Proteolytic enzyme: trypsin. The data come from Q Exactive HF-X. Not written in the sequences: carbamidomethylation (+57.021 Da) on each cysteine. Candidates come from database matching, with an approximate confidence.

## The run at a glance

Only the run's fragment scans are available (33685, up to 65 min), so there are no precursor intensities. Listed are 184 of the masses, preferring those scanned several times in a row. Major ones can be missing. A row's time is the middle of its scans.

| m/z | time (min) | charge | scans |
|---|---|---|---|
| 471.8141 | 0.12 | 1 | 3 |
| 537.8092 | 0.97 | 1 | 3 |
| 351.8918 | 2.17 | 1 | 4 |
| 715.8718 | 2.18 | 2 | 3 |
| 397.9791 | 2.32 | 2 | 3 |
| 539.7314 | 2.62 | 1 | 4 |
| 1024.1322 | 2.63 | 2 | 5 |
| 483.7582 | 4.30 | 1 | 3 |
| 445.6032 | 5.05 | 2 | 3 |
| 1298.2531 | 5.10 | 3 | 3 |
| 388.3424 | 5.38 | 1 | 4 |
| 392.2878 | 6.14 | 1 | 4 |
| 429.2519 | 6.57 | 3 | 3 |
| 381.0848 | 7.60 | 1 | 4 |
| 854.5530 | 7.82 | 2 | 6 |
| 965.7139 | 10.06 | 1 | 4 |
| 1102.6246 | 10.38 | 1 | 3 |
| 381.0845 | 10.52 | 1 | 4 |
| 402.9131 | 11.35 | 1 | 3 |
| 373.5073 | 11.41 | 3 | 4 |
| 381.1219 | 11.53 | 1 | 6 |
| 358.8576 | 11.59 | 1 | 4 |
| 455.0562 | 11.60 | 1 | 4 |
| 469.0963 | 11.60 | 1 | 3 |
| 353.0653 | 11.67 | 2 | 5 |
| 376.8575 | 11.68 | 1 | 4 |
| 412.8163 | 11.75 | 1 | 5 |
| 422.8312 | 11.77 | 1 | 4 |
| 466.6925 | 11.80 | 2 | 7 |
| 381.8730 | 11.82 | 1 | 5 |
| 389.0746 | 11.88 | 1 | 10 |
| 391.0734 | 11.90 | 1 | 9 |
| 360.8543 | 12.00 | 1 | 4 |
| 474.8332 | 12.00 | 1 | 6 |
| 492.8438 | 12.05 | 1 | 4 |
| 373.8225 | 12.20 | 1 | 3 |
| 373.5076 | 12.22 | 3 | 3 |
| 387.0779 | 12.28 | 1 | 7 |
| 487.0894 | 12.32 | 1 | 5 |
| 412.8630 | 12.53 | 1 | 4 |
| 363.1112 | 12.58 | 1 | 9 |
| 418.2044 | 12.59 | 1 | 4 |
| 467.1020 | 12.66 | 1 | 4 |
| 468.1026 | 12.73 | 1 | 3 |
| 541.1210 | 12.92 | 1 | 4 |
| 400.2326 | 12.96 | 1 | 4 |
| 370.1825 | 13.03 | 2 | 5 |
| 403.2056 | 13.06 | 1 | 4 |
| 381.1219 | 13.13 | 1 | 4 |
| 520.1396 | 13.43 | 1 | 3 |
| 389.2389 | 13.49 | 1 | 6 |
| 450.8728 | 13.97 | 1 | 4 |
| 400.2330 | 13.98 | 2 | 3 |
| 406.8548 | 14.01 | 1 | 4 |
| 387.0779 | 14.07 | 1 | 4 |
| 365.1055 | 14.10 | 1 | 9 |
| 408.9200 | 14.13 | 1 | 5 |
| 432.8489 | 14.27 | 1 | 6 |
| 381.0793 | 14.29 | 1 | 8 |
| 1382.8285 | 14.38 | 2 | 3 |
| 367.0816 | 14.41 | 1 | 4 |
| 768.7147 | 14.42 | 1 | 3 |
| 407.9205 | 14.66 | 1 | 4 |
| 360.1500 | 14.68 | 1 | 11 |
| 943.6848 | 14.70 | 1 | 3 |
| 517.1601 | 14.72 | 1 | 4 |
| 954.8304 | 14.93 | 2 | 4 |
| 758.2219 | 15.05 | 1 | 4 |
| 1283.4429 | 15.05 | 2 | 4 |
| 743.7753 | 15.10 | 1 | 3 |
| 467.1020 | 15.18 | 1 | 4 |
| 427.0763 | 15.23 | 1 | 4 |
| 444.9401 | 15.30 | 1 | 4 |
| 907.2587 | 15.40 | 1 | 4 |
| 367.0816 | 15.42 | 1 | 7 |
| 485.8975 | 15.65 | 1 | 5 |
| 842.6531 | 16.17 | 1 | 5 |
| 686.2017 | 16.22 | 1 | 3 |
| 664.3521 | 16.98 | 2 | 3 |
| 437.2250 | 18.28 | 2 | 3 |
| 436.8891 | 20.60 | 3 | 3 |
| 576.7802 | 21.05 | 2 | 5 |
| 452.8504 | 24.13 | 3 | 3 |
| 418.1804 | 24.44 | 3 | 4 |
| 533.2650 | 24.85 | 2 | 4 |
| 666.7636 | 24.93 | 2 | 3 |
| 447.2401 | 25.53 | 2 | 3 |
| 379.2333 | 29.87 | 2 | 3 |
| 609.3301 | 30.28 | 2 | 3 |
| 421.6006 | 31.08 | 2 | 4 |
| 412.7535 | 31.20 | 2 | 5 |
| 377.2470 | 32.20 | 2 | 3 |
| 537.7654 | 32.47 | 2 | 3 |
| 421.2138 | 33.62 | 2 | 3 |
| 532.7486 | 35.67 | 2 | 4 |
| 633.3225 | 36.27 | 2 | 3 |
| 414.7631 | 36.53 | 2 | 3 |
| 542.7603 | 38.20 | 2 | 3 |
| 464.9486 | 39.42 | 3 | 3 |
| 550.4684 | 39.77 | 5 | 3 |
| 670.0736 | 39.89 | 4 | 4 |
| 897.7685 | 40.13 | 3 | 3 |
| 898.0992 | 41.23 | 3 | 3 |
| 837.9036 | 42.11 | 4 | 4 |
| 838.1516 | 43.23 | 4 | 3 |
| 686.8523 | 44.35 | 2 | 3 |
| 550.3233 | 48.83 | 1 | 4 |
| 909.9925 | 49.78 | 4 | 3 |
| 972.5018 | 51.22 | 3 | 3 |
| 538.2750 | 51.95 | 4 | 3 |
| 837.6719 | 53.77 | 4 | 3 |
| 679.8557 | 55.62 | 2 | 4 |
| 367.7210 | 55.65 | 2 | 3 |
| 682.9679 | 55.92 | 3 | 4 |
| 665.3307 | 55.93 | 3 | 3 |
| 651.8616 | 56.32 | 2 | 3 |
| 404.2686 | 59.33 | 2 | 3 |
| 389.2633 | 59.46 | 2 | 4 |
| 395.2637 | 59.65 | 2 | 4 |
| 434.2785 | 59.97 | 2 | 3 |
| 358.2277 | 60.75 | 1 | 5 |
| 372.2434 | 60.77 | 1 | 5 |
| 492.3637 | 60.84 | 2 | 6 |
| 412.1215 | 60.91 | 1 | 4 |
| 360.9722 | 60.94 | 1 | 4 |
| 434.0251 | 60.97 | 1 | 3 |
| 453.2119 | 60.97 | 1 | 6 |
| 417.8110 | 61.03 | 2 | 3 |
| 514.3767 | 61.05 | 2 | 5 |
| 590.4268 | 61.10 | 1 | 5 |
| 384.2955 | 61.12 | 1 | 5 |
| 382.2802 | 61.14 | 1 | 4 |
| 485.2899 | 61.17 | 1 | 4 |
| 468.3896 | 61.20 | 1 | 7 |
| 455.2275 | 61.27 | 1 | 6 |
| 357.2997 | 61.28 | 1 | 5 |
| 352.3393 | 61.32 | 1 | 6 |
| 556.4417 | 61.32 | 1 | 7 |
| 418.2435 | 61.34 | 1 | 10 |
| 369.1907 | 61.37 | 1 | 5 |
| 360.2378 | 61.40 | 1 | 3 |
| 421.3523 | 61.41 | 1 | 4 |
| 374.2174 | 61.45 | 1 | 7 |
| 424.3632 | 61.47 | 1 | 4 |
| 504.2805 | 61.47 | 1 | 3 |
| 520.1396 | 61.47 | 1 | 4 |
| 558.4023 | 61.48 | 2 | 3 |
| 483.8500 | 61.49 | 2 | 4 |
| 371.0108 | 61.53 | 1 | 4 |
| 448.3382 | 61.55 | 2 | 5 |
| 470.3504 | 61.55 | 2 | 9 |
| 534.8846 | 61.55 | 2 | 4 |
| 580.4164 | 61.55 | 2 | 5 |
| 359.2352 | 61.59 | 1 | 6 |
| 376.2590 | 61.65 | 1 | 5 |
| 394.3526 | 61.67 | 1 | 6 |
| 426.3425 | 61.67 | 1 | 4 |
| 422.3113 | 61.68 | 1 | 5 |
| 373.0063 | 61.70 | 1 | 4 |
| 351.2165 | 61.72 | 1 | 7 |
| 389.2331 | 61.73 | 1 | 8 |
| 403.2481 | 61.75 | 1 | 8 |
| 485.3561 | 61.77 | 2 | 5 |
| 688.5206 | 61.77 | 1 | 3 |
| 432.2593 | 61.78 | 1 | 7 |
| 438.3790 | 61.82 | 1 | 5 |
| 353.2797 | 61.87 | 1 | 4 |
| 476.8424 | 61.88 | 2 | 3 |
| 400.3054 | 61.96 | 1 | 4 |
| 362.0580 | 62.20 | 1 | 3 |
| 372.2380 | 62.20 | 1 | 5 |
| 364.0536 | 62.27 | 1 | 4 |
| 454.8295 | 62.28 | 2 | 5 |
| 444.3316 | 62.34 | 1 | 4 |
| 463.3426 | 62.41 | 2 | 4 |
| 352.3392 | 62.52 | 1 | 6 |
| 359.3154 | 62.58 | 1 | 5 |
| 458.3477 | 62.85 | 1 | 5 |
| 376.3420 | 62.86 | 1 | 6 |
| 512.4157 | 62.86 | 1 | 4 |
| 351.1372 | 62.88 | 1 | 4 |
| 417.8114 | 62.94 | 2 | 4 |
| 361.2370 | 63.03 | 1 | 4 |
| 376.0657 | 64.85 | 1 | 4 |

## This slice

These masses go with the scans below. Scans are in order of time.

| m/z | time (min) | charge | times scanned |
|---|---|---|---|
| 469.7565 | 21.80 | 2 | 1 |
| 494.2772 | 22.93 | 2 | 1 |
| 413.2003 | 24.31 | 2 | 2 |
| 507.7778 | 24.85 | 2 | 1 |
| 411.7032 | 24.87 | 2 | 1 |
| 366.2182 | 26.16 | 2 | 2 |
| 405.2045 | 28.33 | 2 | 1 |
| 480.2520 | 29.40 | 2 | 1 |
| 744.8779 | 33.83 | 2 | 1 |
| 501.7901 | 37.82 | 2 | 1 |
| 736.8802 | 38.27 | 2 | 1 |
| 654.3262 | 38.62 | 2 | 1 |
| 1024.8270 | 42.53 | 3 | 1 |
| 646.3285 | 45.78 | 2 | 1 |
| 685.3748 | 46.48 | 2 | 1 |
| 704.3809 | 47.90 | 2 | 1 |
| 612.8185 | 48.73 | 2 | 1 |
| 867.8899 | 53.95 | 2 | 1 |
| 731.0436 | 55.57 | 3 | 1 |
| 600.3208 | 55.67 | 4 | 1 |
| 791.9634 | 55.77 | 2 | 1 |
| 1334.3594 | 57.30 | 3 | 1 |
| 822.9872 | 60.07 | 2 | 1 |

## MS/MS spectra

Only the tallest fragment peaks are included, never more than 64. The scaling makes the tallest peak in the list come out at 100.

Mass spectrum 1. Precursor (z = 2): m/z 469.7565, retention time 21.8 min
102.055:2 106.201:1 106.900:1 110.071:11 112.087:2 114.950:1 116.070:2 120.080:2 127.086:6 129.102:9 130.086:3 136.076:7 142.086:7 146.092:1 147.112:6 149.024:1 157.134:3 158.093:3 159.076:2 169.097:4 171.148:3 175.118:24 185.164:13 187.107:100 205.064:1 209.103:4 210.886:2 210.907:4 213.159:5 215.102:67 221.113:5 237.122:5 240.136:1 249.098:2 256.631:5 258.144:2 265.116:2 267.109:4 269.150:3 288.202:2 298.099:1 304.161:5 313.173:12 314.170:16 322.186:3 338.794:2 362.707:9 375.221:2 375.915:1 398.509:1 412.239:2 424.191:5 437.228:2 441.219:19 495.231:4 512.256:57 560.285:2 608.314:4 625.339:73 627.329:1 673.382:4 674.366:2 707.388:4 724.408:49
Suggested sequence: DVVLAHER
Probability: 99%
Matched peaks: 102.055 -> E immonium, 110.071 -> H immonium, 112.087 -> R-NH3 immonium, 158.093 -> y1-NH3, 175.118 -> y1, 185.164 -> int. VL-CO, 187.107 -> a2, 209.103 -> int. AH, 213.159 -> int. VL, 215.102 -> b2, 249.098 -> int. HE-H2O, 256.631 -> y4++, 267.109 -> int. HE, 304.161 -> y2, 313.173 -> y5++, 314.170 -> b3, 322.186 -> int. LAH, 362.707 -> y6++, 412.239 -> y7++, 424.191 -> y3-NH3, 441.219 -> y3, 495.231 -> y4-NH3, 512.256 -> y4, 608.314 -> y5-NH3, 625.339 -> y5, 707.388 -> y6-NH3, 724.408 -> y6

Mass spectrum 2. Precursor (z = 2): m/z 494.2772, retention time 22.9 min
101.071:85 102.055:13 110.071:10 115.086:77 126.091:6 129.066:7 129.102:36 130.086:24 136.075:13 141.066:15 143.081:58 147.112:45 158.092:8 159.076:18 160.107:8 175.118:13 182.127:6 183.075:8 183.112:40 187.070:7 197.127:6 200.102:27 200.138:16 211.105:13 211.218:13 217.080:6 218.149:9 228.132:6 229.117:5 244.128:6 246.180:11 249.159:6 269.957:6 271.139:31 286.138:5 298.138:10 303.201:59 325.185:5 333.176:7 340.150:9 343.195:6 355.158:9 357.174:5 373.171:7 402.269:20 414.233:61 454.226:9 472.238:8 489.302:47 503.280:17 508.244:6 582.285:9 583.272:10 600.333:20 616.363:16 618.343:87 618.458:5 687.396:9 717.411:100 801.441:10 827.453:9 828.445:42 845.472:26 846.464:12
Suggested sequence: AAQVESVGVK
Probability: 99%
Matched peaks: 101.071 -> Q immonium, 102.055 -> E immonium, 115.086 -> a2, 129.102 -> y1-H2O, 130.086 -> y1-NH3, 143.081 -> b2, 147.112 -> y1, 200.102 -> int. AQ, 200.138 -> int. QV-CO, 211.105 -> int. VE-H2O, 217.080 -> int. ES, 228.132 -> int. QV, 229.117 -> int. VE, 244.128 -> int. SVG, 246.180 -> y2, 271.139 -> b3, 303.201 -> y3, 343.195 -> int. SVGV, 357.174 -> int. QVE, 373.171 -> int. ESVG, 402.269 -> y4, 414.233 -> y8-H2O++, 489.302 -> y5, 600.333 -> y6-H2O, 618.343 -> y6, 717.411 -> y7, 827.453 -> y8-H2O, 828.445 -> y8-NH3, 845.472 -> y8

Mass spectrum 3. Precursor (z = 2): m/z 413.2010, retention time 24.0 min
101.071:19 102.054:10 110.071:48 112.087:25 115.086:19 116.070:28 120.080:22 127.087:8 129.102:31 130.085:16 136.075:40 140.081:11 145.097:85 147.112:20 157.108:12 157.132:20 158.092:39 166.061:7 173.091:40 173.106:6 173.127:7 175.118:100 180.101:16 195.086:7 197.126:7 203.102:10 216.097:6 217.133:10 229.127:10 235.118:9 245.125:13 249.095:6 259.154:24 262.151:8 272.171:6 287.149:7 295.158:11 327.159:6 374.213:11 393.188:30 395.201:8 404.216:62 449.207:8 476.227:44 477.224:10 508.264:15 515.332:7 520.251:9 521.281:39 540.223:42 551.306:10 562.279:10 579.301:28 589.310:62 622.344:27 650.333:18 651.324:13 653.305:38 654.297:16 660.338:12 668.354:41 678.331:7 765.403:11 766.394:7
Suggested sequence: TALM(+15.99)MSR
Probability: 95%
Matched peaks: 112.087 -> R-NH3 immonium, 145.097 -> a2, 157.108 -> y1-H2O, 158.092 -> y1-NH3, 173.091 -> b2, 175.118 -> y1, 245.125 -> y2-NH3, 262.151 -> y2, 295.158 -> y5-CH4SO++, 327.159 -> y5++, 393.188 -> y3, 476.227 -> y4-CH4SO, 540.223 -> y4, 589.310 -> y5-CH4SO, 653.305 -> y5
Further peaks fit a co-eluting peptide: RFFGAAR, 2+, precursor 412.73. Ions: 374.213 -> y4, 508.264 -> b4, 521.281 -> y5, 579.301 -> b5, 650.333 -> b6

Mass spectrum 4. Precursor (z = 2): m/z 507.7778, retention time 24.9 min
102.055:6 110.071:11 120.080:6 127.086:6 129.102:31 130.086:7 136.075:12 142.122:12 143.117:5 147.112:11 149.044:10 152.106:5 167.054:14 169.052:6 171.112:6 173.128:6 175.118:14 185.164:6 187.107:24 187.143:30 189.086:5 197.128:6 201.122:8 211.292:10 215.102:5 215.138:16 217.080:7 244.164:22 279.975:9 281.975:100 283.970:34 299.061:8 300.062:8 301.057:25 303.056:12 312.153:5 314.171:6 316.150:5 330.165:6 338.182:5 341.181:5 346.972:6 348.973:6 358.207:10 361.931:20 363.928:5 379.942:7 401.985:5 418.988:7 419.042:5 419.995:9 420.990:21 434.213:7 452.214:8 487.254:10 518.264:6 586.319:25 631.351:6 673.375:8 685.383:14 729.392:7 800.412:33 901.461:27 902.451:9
Suggested sequence: ITDVVENPK
Probability: 99%
Matched peaks: 102.055 -> E immonium, 129.102 -> y1-H2O, 130.086 -> y1-NH3, 147.112 -> y1, 187.143 -> a2, 197.128 -> b2-H2O, 215.138 -> b2, 244.164 -> y2, 312.153 -> b3-H2O, 314.171 -> int. DVV, 316.150 -> int. TDV, 330.165 -> b3, 341.181 -> y3-NH3, 358.207 -> y3, 487.254 -> y4, 586.319 -> y5, 685.383 -> y6, 800.412 -> y7, 901.461 -> y8

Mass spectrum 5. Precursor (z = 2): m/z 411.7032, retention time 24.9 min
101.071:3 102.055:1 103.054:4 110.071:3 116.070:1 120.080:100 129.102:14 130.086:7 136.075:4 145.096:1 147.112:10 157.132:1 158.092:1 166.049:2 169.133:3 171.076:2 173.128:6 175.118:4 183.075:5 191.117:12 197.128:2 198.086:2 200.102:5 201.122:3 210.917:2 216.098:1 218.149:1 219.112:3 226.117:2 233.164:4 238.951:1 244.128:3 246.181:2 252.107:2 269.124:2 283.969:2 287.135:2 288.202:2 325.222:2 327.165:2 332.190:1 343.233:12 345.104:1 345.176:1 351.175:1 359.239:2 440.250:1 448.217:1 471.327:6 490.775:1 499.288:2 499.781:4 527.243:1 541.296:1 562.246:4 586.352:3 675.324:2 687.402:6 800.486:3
Suggested sequence: FLDDNAK
Probability: 75%
Matched peaks: 120.080 -> F immonium, 129.102 -> y1-H2O, 130.086 -> y1-NH3, 147.112 -> y1, 201.122 -> y2-NH3, 218.149 -> y2, 233.164 -> a2, 332.190 -> y3, 345.104 -> int. DDN, 562.246 -> y5, 675.324 -> y6
Further peaks fit a co-eluting peptide: FAQSLTDKPVK, 3+, precursor 411.90. Ions: 219.112 -> b2, 246.181 -> y2, 343.233 -> y3, 471.327 -> y4, 586.352 -> y5, 687.402 -> y6, 800.486 -> y7

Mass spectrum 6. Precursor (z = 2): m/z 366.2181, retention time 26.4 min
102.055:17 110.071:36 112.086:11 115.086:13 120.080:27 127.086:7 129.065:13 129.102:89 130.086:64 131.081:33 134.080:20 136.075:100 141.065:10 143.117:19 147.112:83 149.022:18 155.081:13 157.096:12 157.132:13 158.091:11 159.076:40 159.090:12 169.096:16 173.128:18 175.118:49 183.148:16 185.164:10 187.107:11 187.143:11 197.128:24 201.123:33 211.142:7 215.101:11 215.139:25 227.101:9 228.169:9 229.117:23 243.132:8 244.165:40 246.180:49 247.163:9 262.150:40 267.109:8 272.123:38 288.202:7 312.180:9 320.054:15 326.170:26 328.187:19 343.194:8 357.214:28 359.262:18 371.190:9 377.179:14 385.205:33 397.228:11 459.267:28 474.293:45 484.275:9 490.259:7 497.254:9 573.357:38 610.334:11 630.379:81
Suggested sequence: TGVDIVK
Probability: 99%
Matched peaks: 129.102 -> y1-H2O, 130.086 -> y1-NH3, 131.081 -> a2, 141.065 -> b2-H2O, 147.112 -> y1, 159.076 -> b2, 228.169 -> y2-H2O, 246.180 -> y2, 272.123 -> int. GVD, 328.187 -> int. VDI, 357.214 -> prec-H2O++, 359.262 -> y3, 385.205 -> int. GVDI, 474.293 -> y4, 573.357 -> y5, 630.379 -> y6

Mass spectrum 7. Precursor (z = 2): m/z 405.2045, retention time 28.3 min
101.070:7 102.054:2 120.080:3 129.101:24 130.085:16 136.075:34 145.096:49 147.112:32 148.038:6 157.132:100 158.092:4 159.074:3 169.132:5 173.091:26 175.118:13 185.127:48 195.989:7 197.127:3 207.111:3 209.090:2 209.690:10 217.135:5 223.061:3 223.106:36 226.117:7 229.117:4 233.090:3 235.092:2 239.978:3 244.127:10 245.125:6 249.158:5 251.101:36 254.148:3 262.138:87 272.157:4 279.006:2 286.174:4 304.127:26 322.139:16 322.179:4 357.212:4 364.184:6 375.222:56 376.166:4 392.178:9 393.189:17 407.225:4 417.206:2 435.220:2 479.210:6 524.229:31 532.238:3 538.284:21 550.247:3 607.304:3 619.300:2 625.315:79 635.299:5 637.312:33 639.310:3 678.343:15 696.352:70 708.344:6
Relative to scan 3, this peptide measures about 15.99 Da lighter. Recurring here: scan 3's b2, y1 and y3. Moved by the same mass: scan 3's y4 to 524.229, y5 to 637.312.
Suggested sequence: TALMMSR
Probability: 99%
Matched peaks: 145.096 -> a2, 158.092 -> y1-NH3, 173.091 -> b2, 175.118 -> y1, 245.125 -> y2-NH3, 286.174 -> b3, 376.166 -> y3-NH3, 393.189 -> y3, 524.229 -> y4, 619.300 -> y5-H2O, 637.312 -> y5, 708.344 -> y6
Further peaks fit a co-eluting peptide: LASYLDK, 2+, precursor 405.22. Ions: 147.112 -> y1, 185.127 -> b2, 262.138 -> y2, 272.157 -> b3, 375.222 -> y3, 435.220 -> b4, 538.284 -> y4, 625.315 -> y5, 696.352 -> y6

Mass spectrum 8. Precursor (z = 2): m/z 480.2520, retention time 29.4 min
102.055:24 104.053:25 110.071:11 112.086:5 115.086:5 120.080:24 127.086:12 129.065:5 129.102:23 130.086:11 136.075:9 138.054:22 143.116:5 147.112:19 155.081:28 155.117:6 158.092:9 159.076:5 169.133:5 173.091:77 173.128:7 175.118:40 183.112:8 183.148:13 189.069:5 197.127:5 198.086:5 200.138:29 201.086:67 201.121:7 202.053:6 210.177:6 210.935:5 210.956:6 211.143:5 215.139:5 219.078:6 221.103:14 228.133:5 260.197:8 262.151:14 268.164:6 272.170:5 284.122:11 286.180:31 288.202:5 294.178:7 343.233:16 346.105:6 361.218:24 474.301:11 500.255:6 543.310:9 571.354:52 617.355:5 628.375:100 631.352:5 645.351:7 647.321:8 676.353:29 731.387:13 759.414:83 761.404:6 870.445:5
Suggested sequence: AEMGPIVSR
Probability: 99%
Matched peaks: 102.055 -> E immonium, 104.053 -> M immonium, 112.086 -> R-NH3 immonium, 127.086 -> int. GP-CO, 155.081 -> int. GP, 158.092 -> y1-NH3, 173.091 -> a2, 175.118 -> y1, 183.148 -> int. PI-CO, 189.069 -> int. MG, 201.086 -> b2, 211.143 -> int. PI, 262.151 -> y2, 268.164 -> int. GPI, 286.180 -> y5++, 361.218 -> y3, 474.301 -> y4, 571.354 -> y5, 628.375 -> y6, 759.414 -> y7, 870.445 -> y8-H2O

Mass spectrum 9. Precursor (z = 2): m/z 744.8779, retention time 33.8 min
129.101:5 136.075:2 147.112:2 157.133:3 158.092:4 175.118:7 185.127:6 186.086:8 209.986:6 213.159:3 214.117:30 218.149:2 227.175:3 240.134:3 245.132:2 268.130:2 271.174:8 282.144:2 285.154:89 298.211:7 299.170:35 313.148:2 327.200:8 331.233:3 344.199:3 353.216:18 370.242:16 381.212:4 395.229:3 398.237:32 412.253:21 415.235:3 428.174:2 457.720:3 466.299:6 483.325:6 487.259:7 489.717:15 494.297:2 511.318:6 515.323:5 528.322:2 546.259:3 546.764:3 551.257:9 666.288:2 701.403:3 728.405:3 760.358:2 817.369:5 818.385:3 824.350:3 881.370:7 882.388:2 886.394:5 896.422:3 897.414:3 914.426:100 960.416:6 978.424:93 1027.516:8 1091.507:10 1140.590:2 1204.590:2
Suggested sequence: VNALLPGGTDTAM(+15.99)GR
Probability: 99%
Matched peaks: 157.133 -> int. AL-CO, 158.092 -> y1-NH3, 175.118 -> y1, 185.127 -> int. AL, 186.086 -> int. NA, 214.117 -> b2, 227.175 -> int. LL, 268.130 -> b3-NH3, 285.154 -> b3, 298.211 -> int. ALL, 299.170 -> int. NAL, 313.148 -> int. PGGT, 370.242 -> a4, 381.212 -> b4-NH3, 398.237 -> b4, 412.253 -> int. NALL, 428.174 -> int. PGGTD, 457.720 -> y10-CH4SO++, 483.325 -> a5, 487.259 -> y5-CH4SO, 489.717 -> y10++, 494.297 -> b5-NH3, 511.318 -> b5, 546.259 -> y11++, 546.764 -> y11++ 13C, 551.257 -> y5, 666.288 -> y6, 760.358 -> y8-CH4SO, 817.369 -> y9-CH4SO, 824.350 -> y8, 881.370 -> y9, 914.426 -> y10-CH4SO, 960.416 -> y10-H2O, 978.424 -> y10, 1027.516 -> y11-CH4SO, 1091.507 -> y11, 1140.590 -> y12-CH4SO, 1204.590 -> y12

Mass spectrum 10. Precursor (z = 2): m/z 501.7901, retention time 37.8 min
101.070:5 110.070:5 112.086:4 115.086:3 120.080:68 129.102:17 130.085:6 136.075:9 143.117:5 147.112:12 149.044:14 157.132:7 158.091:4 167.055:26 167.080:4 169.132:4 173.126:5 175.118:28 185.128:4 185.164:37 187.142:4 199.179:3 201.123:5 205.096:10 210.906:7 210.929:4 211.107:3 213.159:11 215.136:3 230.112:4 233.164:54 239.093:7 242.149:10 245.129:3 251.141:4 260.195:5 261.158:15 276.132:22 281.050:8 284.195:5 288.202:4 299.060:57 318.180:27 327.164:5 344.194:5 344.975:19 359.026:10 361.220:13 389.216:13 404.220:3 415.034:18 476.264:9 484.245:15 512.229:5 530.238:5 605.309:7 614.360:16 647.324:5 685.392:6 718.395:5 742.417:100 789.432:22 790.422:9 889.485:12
Suggested sequence: LFGAIPSAAR
Probability: 99%
Matched peaks: 112.086 -> R-NH3 immonium, 120.080 -> F immonium, 157.132 -> int. AI-CO, 158.091 -> y1-NH3, 175.118 -> y1, 185.128 -> int. AI, 205.096 -> int. FG, 230.112 -> int. SAA, 233.164 -> a2, 242.149 -> int. GAI, 251.141 -> y5++, 261.158 -> b2, 276.132 -> int. FGA, 318.180 -> b3, 327.164 -> int. PSAA, 361.220 -> a4, 389.216 -> b4, 404.220 -> y4, 484.245 -> y5-NH3, 614.360 -> y6, 685.392 -> y7, 742.417 -> y8, 889.485 -> y9

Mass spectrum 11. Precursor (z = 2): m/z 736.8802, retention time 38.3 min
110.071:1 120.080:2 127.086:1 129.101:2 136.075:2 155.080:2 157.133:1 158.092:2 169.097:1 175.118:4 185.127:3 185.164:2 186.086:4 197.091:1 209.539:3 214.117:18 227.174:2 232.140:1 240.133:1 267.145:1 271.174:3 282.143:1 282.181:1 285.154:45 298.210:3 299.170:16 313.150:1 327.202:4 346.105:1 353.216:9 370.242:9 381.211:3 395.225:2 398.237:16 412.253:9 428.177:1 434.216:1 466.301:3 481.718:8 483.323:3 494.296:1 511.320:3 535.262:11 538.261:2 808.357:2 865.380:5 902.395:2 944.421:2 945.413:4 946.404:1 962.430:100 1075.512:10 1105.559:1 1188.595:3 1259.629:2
Against scan 9, the neutral mass is about 16.00 Da lighter. Recurring here: that scan's b2, b3, b4, b5 and y1. Shifted by that mass, divided by the ion's charge: that scan's y5 to 535.262, y8 to 808.357, y9 to 865.380, y10 to 962.430, y10++ to 481.718.
Suggested sequence: VNALLPGGTDTAMGR
Probability: 99%
Matched peaks: 127.086 -> int. PG-CO, 155.080 -> int. PG, 157.133 -> int. AL-CO, 158.092 -> y1-NH3, 175.118 -> y1, 185.127 -> int. AL, 186.086 -> int. NA, 197.091 -> b2-NH3, 214.117 -> b2, 227.174 -> int. LL, 232.140 -> y2, 267.145 -> b3-H2O, 285.154 -> b3, 298.210 -> int. ALL, 299.170 -> int. NAL, 313.150 -> int. PGGT, 370.242 -> a4, 381.211 -> b4-NH3, 398.237 -> b4, 412.253 -> int. NALL, 428.177 -> int. PGGTD, 434.216 -> y4, 481.718 -> y10++, 483.323 -> a5, 494.296 -> b5-NH3, 511.320 -> b5, 535.262 -> y5, 538.261 -> y11++, 808.357 -> y8, 865.380 -> y9, 944.421 -> y10-H2O, 962.430 -> y10, 1075.512 -> y11, 1188.595 -> y12, 1259.629 -> y13

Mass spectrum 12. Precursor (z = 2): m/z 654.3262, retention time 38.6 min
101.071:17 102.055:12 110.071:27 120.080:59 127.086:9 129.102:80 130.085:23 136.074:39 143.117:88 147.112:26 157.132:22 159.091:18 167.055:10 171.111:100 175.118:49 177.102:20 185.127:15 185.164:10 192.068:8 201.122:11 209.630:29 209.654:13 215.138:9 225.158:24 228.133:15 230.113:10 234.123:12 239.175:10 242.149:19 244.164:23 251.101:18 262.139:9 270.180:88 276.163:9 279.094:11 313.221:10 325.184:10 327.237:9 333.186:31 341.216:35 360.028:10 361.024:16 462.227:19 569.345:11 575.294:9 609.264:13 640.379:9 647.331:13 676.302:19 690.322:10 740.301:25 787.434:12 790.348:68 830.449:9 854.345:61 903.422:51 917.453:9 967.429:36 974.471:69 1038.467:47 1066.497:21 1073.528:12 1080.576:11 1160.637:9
Suggested sequence: GLVALNMM(+15.99)EGTR
Probability: 95%
Matched peaks: 102.055 -> E immonium, 143.117 -> a2, 171.111 -> b2, 175.118 -> y1, 270.180 -> b3, 276.163 -> y2, 313.221 -> a4, 333.186 -> y3, 341.216 -> b4, 462.227 -> y4, 609.264 -> y5, 676.302 -> y6-CH4SO, 740.301 -> y6, 790.348 -> y7-CH4SO, 854.345 -> y7, 967.429 -> y8, 974.471 -> y9-CH4SO, 1038.467 -> y9, 1073.528 -> y10-CH4SO

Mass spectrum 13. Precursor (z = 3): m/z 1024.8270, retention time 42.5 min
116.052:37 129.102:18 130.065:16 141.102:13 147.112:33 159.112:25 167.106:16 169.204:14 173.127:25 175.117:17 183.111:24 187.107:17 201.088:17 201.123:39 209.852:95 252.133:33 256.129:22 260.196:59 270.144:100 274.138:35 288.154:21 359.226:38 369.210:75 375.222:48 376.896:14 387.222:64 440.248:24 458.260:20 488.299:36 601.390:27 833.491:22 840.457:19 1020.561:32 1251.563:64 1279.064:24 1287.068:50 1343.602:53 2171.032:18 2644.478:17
Suggested sequence: no reliable match

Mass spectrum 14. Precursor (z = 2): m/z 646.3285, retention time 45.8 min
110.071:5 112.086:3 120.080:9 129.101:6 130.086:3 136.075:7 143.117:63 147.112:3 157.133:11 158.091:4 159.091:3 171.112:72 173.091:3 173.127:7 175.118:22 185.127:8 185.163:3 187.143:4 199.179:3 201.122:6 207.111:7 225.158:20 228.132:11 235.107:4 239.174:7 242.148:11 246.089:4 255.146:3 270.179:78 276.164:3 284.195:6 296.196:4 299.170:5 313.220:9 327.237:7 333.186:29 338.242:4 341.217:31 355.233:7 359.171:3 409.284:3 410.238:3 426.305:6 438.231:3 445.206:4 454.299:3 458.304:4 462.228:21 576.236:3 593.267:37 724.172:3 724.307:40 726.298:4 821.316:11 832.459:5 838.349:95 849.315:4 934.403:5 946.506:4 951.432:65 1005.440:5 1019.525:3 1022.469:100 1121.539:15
Against scan 12, the neutral mass is about 16.00 Da lighter. The peaks in common include scan 12's b2, b3, b4, y1, y2, y3 and y4. Shifted by that mass: that scan's y5 to 593.267, y6 to 724.307, y7 to 838.349, y8 to 951.432, y9 to 1022.469.
Suggested sequence: GLVALNMMEGTR
Probability: 99%
Matched peaks: 112.086 -> R-NH3 immonium, 143.117 -> a2, 157.133 -> int. AL-CO, 158.091 -> y1-NH3, 171.112 -> b2, 175.118 -> y1, 185.127 -> int. AL, 228.132 -> int. LN, 246.089 -> int. NM, 270.179 -> b3, 276.164 -> y2, 284.195 -> int. LVA, 299.170 -> int. ALN, 313.220 -> a4, 333.186 -> y3, 341.217 -> b4, 359.171 -> int. LNM, 426.305 -> a5, 445.206 -> y4-NH3, 454.299 -> b5, 462.228 -> y4, 576.236 -> y5-NH3, 593.267 -> y5, 724.307 -> y6, 821.316 -> y7-NH3, 838.349 -> y7, 934.403 -> y8-NH3, 951.432 -> y8, 1005.440 -> y9-NH3, 1022.469 -> y9, 1121.539 -> y10

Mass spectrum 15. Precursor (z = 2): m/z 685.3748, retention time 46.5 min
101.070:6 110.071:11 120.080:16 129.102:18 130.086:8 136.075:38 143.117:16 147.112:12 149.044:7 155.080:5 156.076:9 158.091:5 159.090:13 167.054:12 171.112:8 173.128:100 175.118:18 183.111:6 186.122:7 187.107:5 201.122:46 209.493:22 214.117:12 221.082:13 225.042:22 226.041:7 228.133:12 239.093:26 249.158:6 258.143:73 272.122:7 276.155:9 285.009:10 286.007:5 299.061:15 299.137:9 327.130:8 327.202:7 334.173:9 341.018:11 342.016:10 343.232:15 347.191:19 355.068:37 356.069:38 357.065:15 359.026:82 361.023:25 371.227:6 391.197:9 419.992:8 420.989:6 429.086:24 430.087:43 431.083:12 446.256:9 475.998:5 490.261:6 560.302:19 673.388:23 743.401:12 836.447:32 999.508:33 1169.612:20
Suggested sequence: SLGLYYINVAEK
Probability: 99%
Matched peaks: 129.102 -> y1-H2O, 130.086 -> y1-NH3, 136.075 -> Y immonium, 147.112 -> y1, 173.128 -> a2, 183.111 -> b2-H2O, 201.122 -> b2, 258.143 -> b3, 276.155 -> y2, 327.202 -> int. INV, 334.173 -> int. GLY, 343.232 -> a4, 347.191 -> y3, 371.227 -> b4, 391.197 -> int. YIN, 446.256 -> y4, 490.261 -> int. YINV, 560.302 -> y5, 673.388 -> y6, 836.447 -> y7, 999.508 -> y8, 1169.612 -> y10

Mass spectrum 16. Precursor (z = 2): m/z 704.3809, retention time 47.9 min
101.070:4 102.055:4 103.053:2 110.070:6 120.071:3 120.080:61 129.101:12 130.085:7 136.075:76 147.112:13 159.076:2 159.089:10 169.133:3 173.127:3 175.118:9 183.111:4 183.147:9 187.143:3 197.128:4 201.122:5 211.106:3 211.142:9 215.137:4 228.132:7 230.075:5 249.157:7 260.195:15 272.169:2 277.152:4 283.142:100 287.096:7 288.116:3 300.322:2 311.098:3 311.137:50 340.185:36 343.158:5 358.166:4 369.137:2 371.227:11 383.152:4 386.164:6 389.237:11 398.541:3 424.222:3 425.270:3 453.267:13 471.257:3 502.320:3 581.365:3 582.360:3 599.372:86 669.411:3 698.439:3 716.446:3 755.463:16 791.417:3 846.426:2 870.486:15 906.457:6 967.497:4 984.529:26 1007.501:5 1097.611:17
Suggested sequence: FYLNDGVPIEIK
Probability: 99%
Matched peaks: 102.055 -> E immonium, 120.080 -> F immonium, 129.101 -> y1-H2O, 130.085 -> y1-NH3, 136.075 -> Y immonium, 147.112 -> y1, 169.133 -> int. VP-CO, 183.147 -> int. PI-CO, 197.128 -> int. VP, 211.142 -> int. PI, 228.132 -> int. LN, 230.075 -> int. ND, 249.157 -> int. YL-CO, 260.195 -> y2, 277.152 -> int. YL, 283.142 -> a2, 287.096 -> int. NDG, 311.137 -> b2, 340.185 -> int. PIE, 343.158 -> int. LND, 371.227 -> y3-H2O, 386.164 -> int. NDGV, 389.237 -> y3, 424.222 -> b3, 453.267 -> int. PIEI, 502.320 -> y4, 581.365 -> y5-H2O, 599.372 -> y5, 698.439 -> y6, 755.463 -> y7, 870.486 -> y8, 967.497 -> y9-NH3, 984.529 -> y9, 1097.611 -> y10

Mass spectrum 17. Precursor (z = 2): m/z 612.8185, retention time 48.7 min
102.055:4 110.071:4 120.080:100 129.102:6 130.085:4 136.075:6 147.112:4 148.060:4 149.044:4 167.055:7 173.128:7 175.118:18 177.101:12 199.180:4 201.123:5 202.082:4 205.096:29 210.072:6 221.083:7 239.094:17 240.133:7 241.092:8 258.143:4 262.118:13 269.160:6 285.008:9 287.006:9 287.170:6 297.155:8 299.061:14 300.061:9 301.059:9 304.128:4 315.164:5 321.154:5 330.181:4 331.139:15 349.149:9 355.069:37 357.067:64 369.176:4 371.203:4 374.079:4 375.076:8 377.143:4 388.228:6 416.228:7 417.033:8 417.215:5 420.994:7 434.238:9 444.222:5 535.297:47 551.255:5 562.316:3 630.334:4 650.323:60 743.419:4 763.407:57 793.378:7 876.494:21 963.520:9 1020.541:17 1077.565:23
Suggested sequence: FGGSLIDFNVR
Probability: 90%
Matched peaks: 120.080 -> F immonium, 173.128 -> int. SL-CO, 175.118 -> y1, 177.101 -> a2, 201.123 -> int. SL, 202.082 -> int. GGS, 205.096 -> b2, 240.133 -> int. GSL-H2O, 258.143 -> int. GSL, 262.118 -> b3, 315.164 -> int. GGSL, 321.154 -> a4, 331.139 -> b4-H2O, 349.149 -> b4, 371.203 -> y3-NH3, 377.143 -> int. DFN, 388.228 -> y3, 444.222 -> b5-H2O, 535.297 -> y4, 650.323 -> y5, 763.407 -> y6, 876.494 -> y7, 963.520 -> y8, 1020.541 -> y9, 1077.565 -> y10

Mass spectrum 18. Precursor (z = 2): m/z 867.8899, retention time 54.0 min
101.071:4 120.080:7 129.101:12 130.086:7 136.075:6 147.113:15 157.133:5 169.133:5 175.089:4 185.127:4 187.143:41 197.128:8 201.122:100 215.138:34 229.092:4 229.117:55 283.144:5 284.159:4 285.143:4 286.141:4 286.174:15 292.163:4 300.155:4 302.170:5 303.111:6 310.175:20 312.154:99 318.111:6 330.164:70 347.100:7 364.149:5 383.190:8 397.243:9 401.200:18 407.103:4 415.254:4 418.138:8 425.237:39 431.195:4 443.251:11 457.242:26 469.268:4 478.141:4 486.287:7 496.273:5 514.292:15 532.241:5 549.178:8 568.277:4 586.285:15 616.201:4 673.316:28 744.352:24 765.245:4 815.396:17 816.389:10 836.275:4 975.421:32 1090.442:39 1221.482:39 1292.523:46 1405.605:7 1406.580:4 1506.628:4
Suggested sequence: unassigned

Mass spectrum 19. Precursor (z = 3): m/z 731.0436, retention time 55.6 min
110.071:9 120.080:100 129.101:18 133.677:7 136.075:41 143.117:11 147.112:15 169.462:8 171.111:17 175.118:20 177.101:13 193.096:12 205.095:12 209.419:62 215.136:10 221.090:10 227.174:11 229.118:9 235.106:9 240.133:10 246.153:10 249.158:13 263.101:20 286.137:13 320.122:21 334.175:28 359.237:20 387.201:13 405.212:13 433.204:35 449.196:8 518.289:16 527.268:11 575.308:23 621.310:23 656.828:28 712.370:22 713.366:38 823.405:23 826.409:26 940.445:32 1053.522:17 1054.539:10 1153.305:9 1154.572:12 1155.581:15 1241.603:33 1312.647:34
Suggested sequence: LGFDLGYIASTLNNHTDIAR
Probability: 99%
Matched peaks: 110.071 -> H immonium, 120.080 -> F immonium, 136.075 -> Y immonium, 143.117 -> a2, 171.111 -> b2, 175.118 -> y1, 177.101 -> int. GF-CO, 193.096 -> int. GY-CO, 205.095 -> int. GF, 215.136 -> int. TL, 221.090 -> int. GY, 229.118 -> y4-NH3++, 235.106 -> int. FD-CO, 246.153 -> y2, 263.101 -> int. FD, 286.137 -> int. DLG, 320.122 -> int. GFD, 334.175 -> int. LGY, 359.237 -> y3, 405.212 -> a4, 433.204 -> b4, 449.196 -> int. DLGY, 527.268 -> y9++, 575.308 -> y5, 621.310 -> y11++, 656.828 -> y12++, 712.370 -> y6, 713.366 -> y13++, 823.405 -> y15++, 826.409 -> y7, 940.445 -> y8, 1053.522 -> y9, 1154.572 -> y10, 1155.581 -> y10 13C, 1241.603 -> y11, 1312.647 -> y12

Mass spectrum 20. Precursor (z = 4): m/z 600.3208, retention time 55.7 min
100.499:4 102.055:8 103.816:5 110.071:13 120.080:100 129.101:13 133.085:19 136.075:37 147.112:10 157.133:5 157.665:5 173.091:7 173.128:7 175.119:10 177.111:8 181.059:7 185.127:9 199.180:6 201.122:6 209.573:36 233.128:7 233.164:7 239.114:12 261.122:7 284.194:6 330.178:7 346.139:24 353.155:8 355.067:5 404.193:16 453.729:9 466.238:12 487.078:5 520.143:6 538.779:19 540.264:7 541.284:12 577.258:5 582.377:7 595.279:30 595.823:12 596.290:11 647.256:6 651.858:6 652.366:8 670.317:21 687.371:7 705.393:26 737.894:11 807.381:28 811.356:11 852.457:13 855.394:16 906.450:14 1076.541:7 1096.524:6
Suggested sequence: YNEKEFLTALLGIVHETGHAR
Probability: 90%
Matched peaks: 102.055 -> E immonium, 110.071 -> H immonium, 120.080 -> F immonium, 136.075 -> Y immonium, 157.133 -> int. AL-CO, 173.091 -> int. TA, 175.119 -> y1, 185.127 -> int. AL, 284.194 -> int. LLG, 404.193 -> y7++, 453.729 -> y8++, 538.779 -> y10++, 540.264 -> b9-NH3++, 541.284 -> y5, 595.823 -> prec-H2O++++, 596.290 -> b10-H2O++, 647.256 -> b5-NH3, 651.858 -> y12++, 670.317 -> y6, 687.371 -> y13++, 737.894 -> b13-H2O++, 807.381 -> y7, 811.356 -> b6, 906.450 -> y8, 1076.541 -> y10, 1096.524 -> b9

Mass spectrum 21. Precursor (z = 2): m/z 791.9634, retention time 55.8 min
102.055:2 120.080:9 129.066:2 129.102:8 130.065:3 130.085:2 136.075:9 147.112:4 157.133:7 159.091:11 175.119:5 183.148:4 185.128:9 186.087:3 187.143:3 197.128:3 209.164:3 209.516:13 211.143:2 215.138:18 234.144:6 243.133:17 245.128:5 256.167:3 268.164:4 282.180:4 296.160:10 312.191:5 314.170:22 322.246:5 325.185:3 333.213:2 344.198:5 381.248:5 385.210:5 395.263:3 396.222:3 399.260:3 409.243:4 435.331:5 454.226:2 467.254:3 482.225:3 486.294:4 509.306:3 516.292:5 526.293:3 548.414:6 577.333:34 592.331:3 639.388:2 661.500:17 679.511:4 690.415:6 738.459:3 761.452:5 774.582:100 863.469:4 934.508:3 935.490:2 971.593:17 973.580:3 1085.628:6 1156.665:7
Suggested sequence: EIAIANPIALPFVSK
Probability: 99%
Matched peaks: 102.055 -> a1, 120.080 -> F immonium, 129.102 -> y1-H2O, 130.085 -> y1-NH3, 147.112 -> y1, 215.138 -> a2, 234.144 -> y2, 243.133 -> b2, 256.167 -> int. AIA, 282.180 -> int. PIA, 296.160 -> b3-H2O, 314.170 -> b3, 325.185 -> int. NPI, 333.213 -> y3, 344.198 -> int. PFV, 395.263 -> int. PIAL, 396.222 -> int. IANP, 409.243 -> b4-H2O, 486.294 -> y9++, 577.333 -> y5, 639.388 -> int. PIALPF, 690.415 -> y6, 761.452 -> y7, 971.593 -> y9, 1085.628 -> y10, 1156.665 -> y11

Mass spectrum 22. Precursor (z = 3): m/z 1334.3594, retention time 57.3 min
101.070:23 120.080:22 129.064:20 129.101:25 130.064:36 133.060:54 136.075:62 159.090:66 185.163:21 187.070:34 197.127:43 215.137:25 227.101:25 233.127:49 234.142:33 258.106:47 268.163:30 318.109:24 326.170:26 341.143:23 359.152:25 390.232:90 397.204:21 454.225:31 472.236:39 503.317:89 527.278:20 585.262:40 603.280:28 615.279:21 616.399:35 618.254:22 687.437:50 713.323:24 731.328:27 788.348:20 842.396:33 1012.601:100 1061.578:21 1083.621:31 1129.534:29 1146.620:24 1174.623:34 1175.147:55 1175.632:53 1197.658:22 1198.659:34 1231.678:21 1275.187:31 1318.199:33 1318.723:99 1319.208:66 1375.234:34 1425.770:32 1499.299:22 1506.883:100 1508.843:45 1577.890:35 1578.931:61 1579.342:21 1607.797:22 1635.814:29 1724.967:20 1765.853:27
Suggested sequence: LTAGEMQGGCFTISSLGGIGTTHFAPIVNAPEVAILGVSK
Probability: 90%
Matched peaks: 101.070 -> Q immonium, 120.080 -> F immonium, 129.101 -> y1-H2O, 197.127 -> b2-H2O, 215.137 -> b2, 234.142 -> y2, 258.106 -> int. AGE, 268.163 -> b3-H2O, 318.109 -> int. GEM, 326.170 -> int. PEV, 359.152 -> int. TAGE, 390.232 -> y4, 397.204 -> int. APEV, 454.225 -> b5-H2O, 472.236 -> b5, 503.317 -> y5, 585.262 -> b6-H2O, 603.280 -> b6, 616.399 -> y6, 687.437 -> y7, 713.323 -> b7-H2O, 731.328 -> b7, 788.348 -> b8, 1012.601 -> y10, 1083.621 -> y11, 1174.623 -> y24++, 1197.658 -> y12, 1318.199 -> y27++, 1506.883 -> y15, 1577.890 -> y16, 1724.967 -> y17

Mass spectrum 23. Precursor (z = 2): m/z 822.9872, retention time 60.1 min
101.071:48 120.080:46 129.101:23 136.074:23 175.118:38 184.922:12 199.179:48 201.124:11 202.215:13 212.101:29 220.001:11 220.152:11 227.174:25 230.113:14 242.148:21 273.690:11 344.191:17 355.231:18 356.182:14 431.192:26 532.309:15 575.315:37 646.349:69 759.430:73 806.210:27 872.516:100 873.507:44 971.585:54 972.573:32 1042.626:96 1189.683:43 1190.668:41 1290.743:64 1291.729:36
Suggested sequence: LLQTFAVLIASALER
Probability: 99%
Matched peaks: 101.071 -> Q immonium, 120.080 -> F immonium, 175.118 -> y1, 199.179 -> a2, 212.101 -> int. QT-H2O, 227.174 -> b2, 230.113 -> int. QT, 242.148 -> int. LQ, 355.231 -> b3, 575.315 -> y5, 646.349 -> y6, 759.430 -> y7, 872.516 -> y8, 971.585 -> y9, 1042.626 -> y10, 1189.683 -> y11, 1290.743 -> y12

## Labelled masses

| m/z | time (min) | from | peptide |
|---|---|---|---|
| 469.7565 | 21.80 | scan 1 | DVVLAHER |
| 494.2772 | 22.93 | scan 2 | AAQVESVGVK |
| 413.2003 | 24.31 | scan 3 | TALM(+15.99)MSR |
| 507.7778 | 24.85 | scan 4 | ITDVVENPK |
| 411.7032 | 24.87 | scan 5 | FLDDNAK (uncertain) |
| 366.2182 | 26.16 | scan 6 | TGVDIVK |
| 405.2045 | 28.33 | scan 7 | TALMMSR |
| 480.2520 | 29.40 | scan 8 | AEMGPIVSR |
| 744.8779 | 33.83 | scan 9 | VNALLPGGTDTAM(+15.99)GR |
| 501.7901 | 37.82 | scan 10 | LFGAIPSAAR |
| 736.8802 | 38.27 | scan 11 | VNALLPGGTDTAMGR |
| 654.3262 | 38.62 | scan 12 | GLVALNMM(+15.99)EGTR |
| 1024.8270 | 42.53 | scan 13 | unlabelled |
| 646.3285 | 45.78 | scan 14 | GLVALNMMEGTR |
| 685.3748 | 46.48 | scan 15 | SLGLYYINVAEK |
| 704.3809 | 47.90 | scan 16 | FYLNDGVPIEIK |
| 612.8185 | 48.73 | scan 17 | FGGSLIDFNVR |
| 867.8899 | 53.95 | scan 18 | unlabelled |
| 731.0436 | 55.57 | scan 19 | LGFDLGYIASTLNNHTDIAR |
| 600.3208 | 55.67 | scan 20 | YNEKEFLTALLGIVHETGHAR |
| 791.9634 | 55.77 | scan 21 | EIAIANPIALPFVSK |
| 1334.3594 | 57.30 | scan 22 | LTAGEMQGGCFTISSLGGIGTTHFAPIVNAPEVAILGVSK |
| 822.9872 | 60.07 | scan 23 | LLQTFAVLIASALER |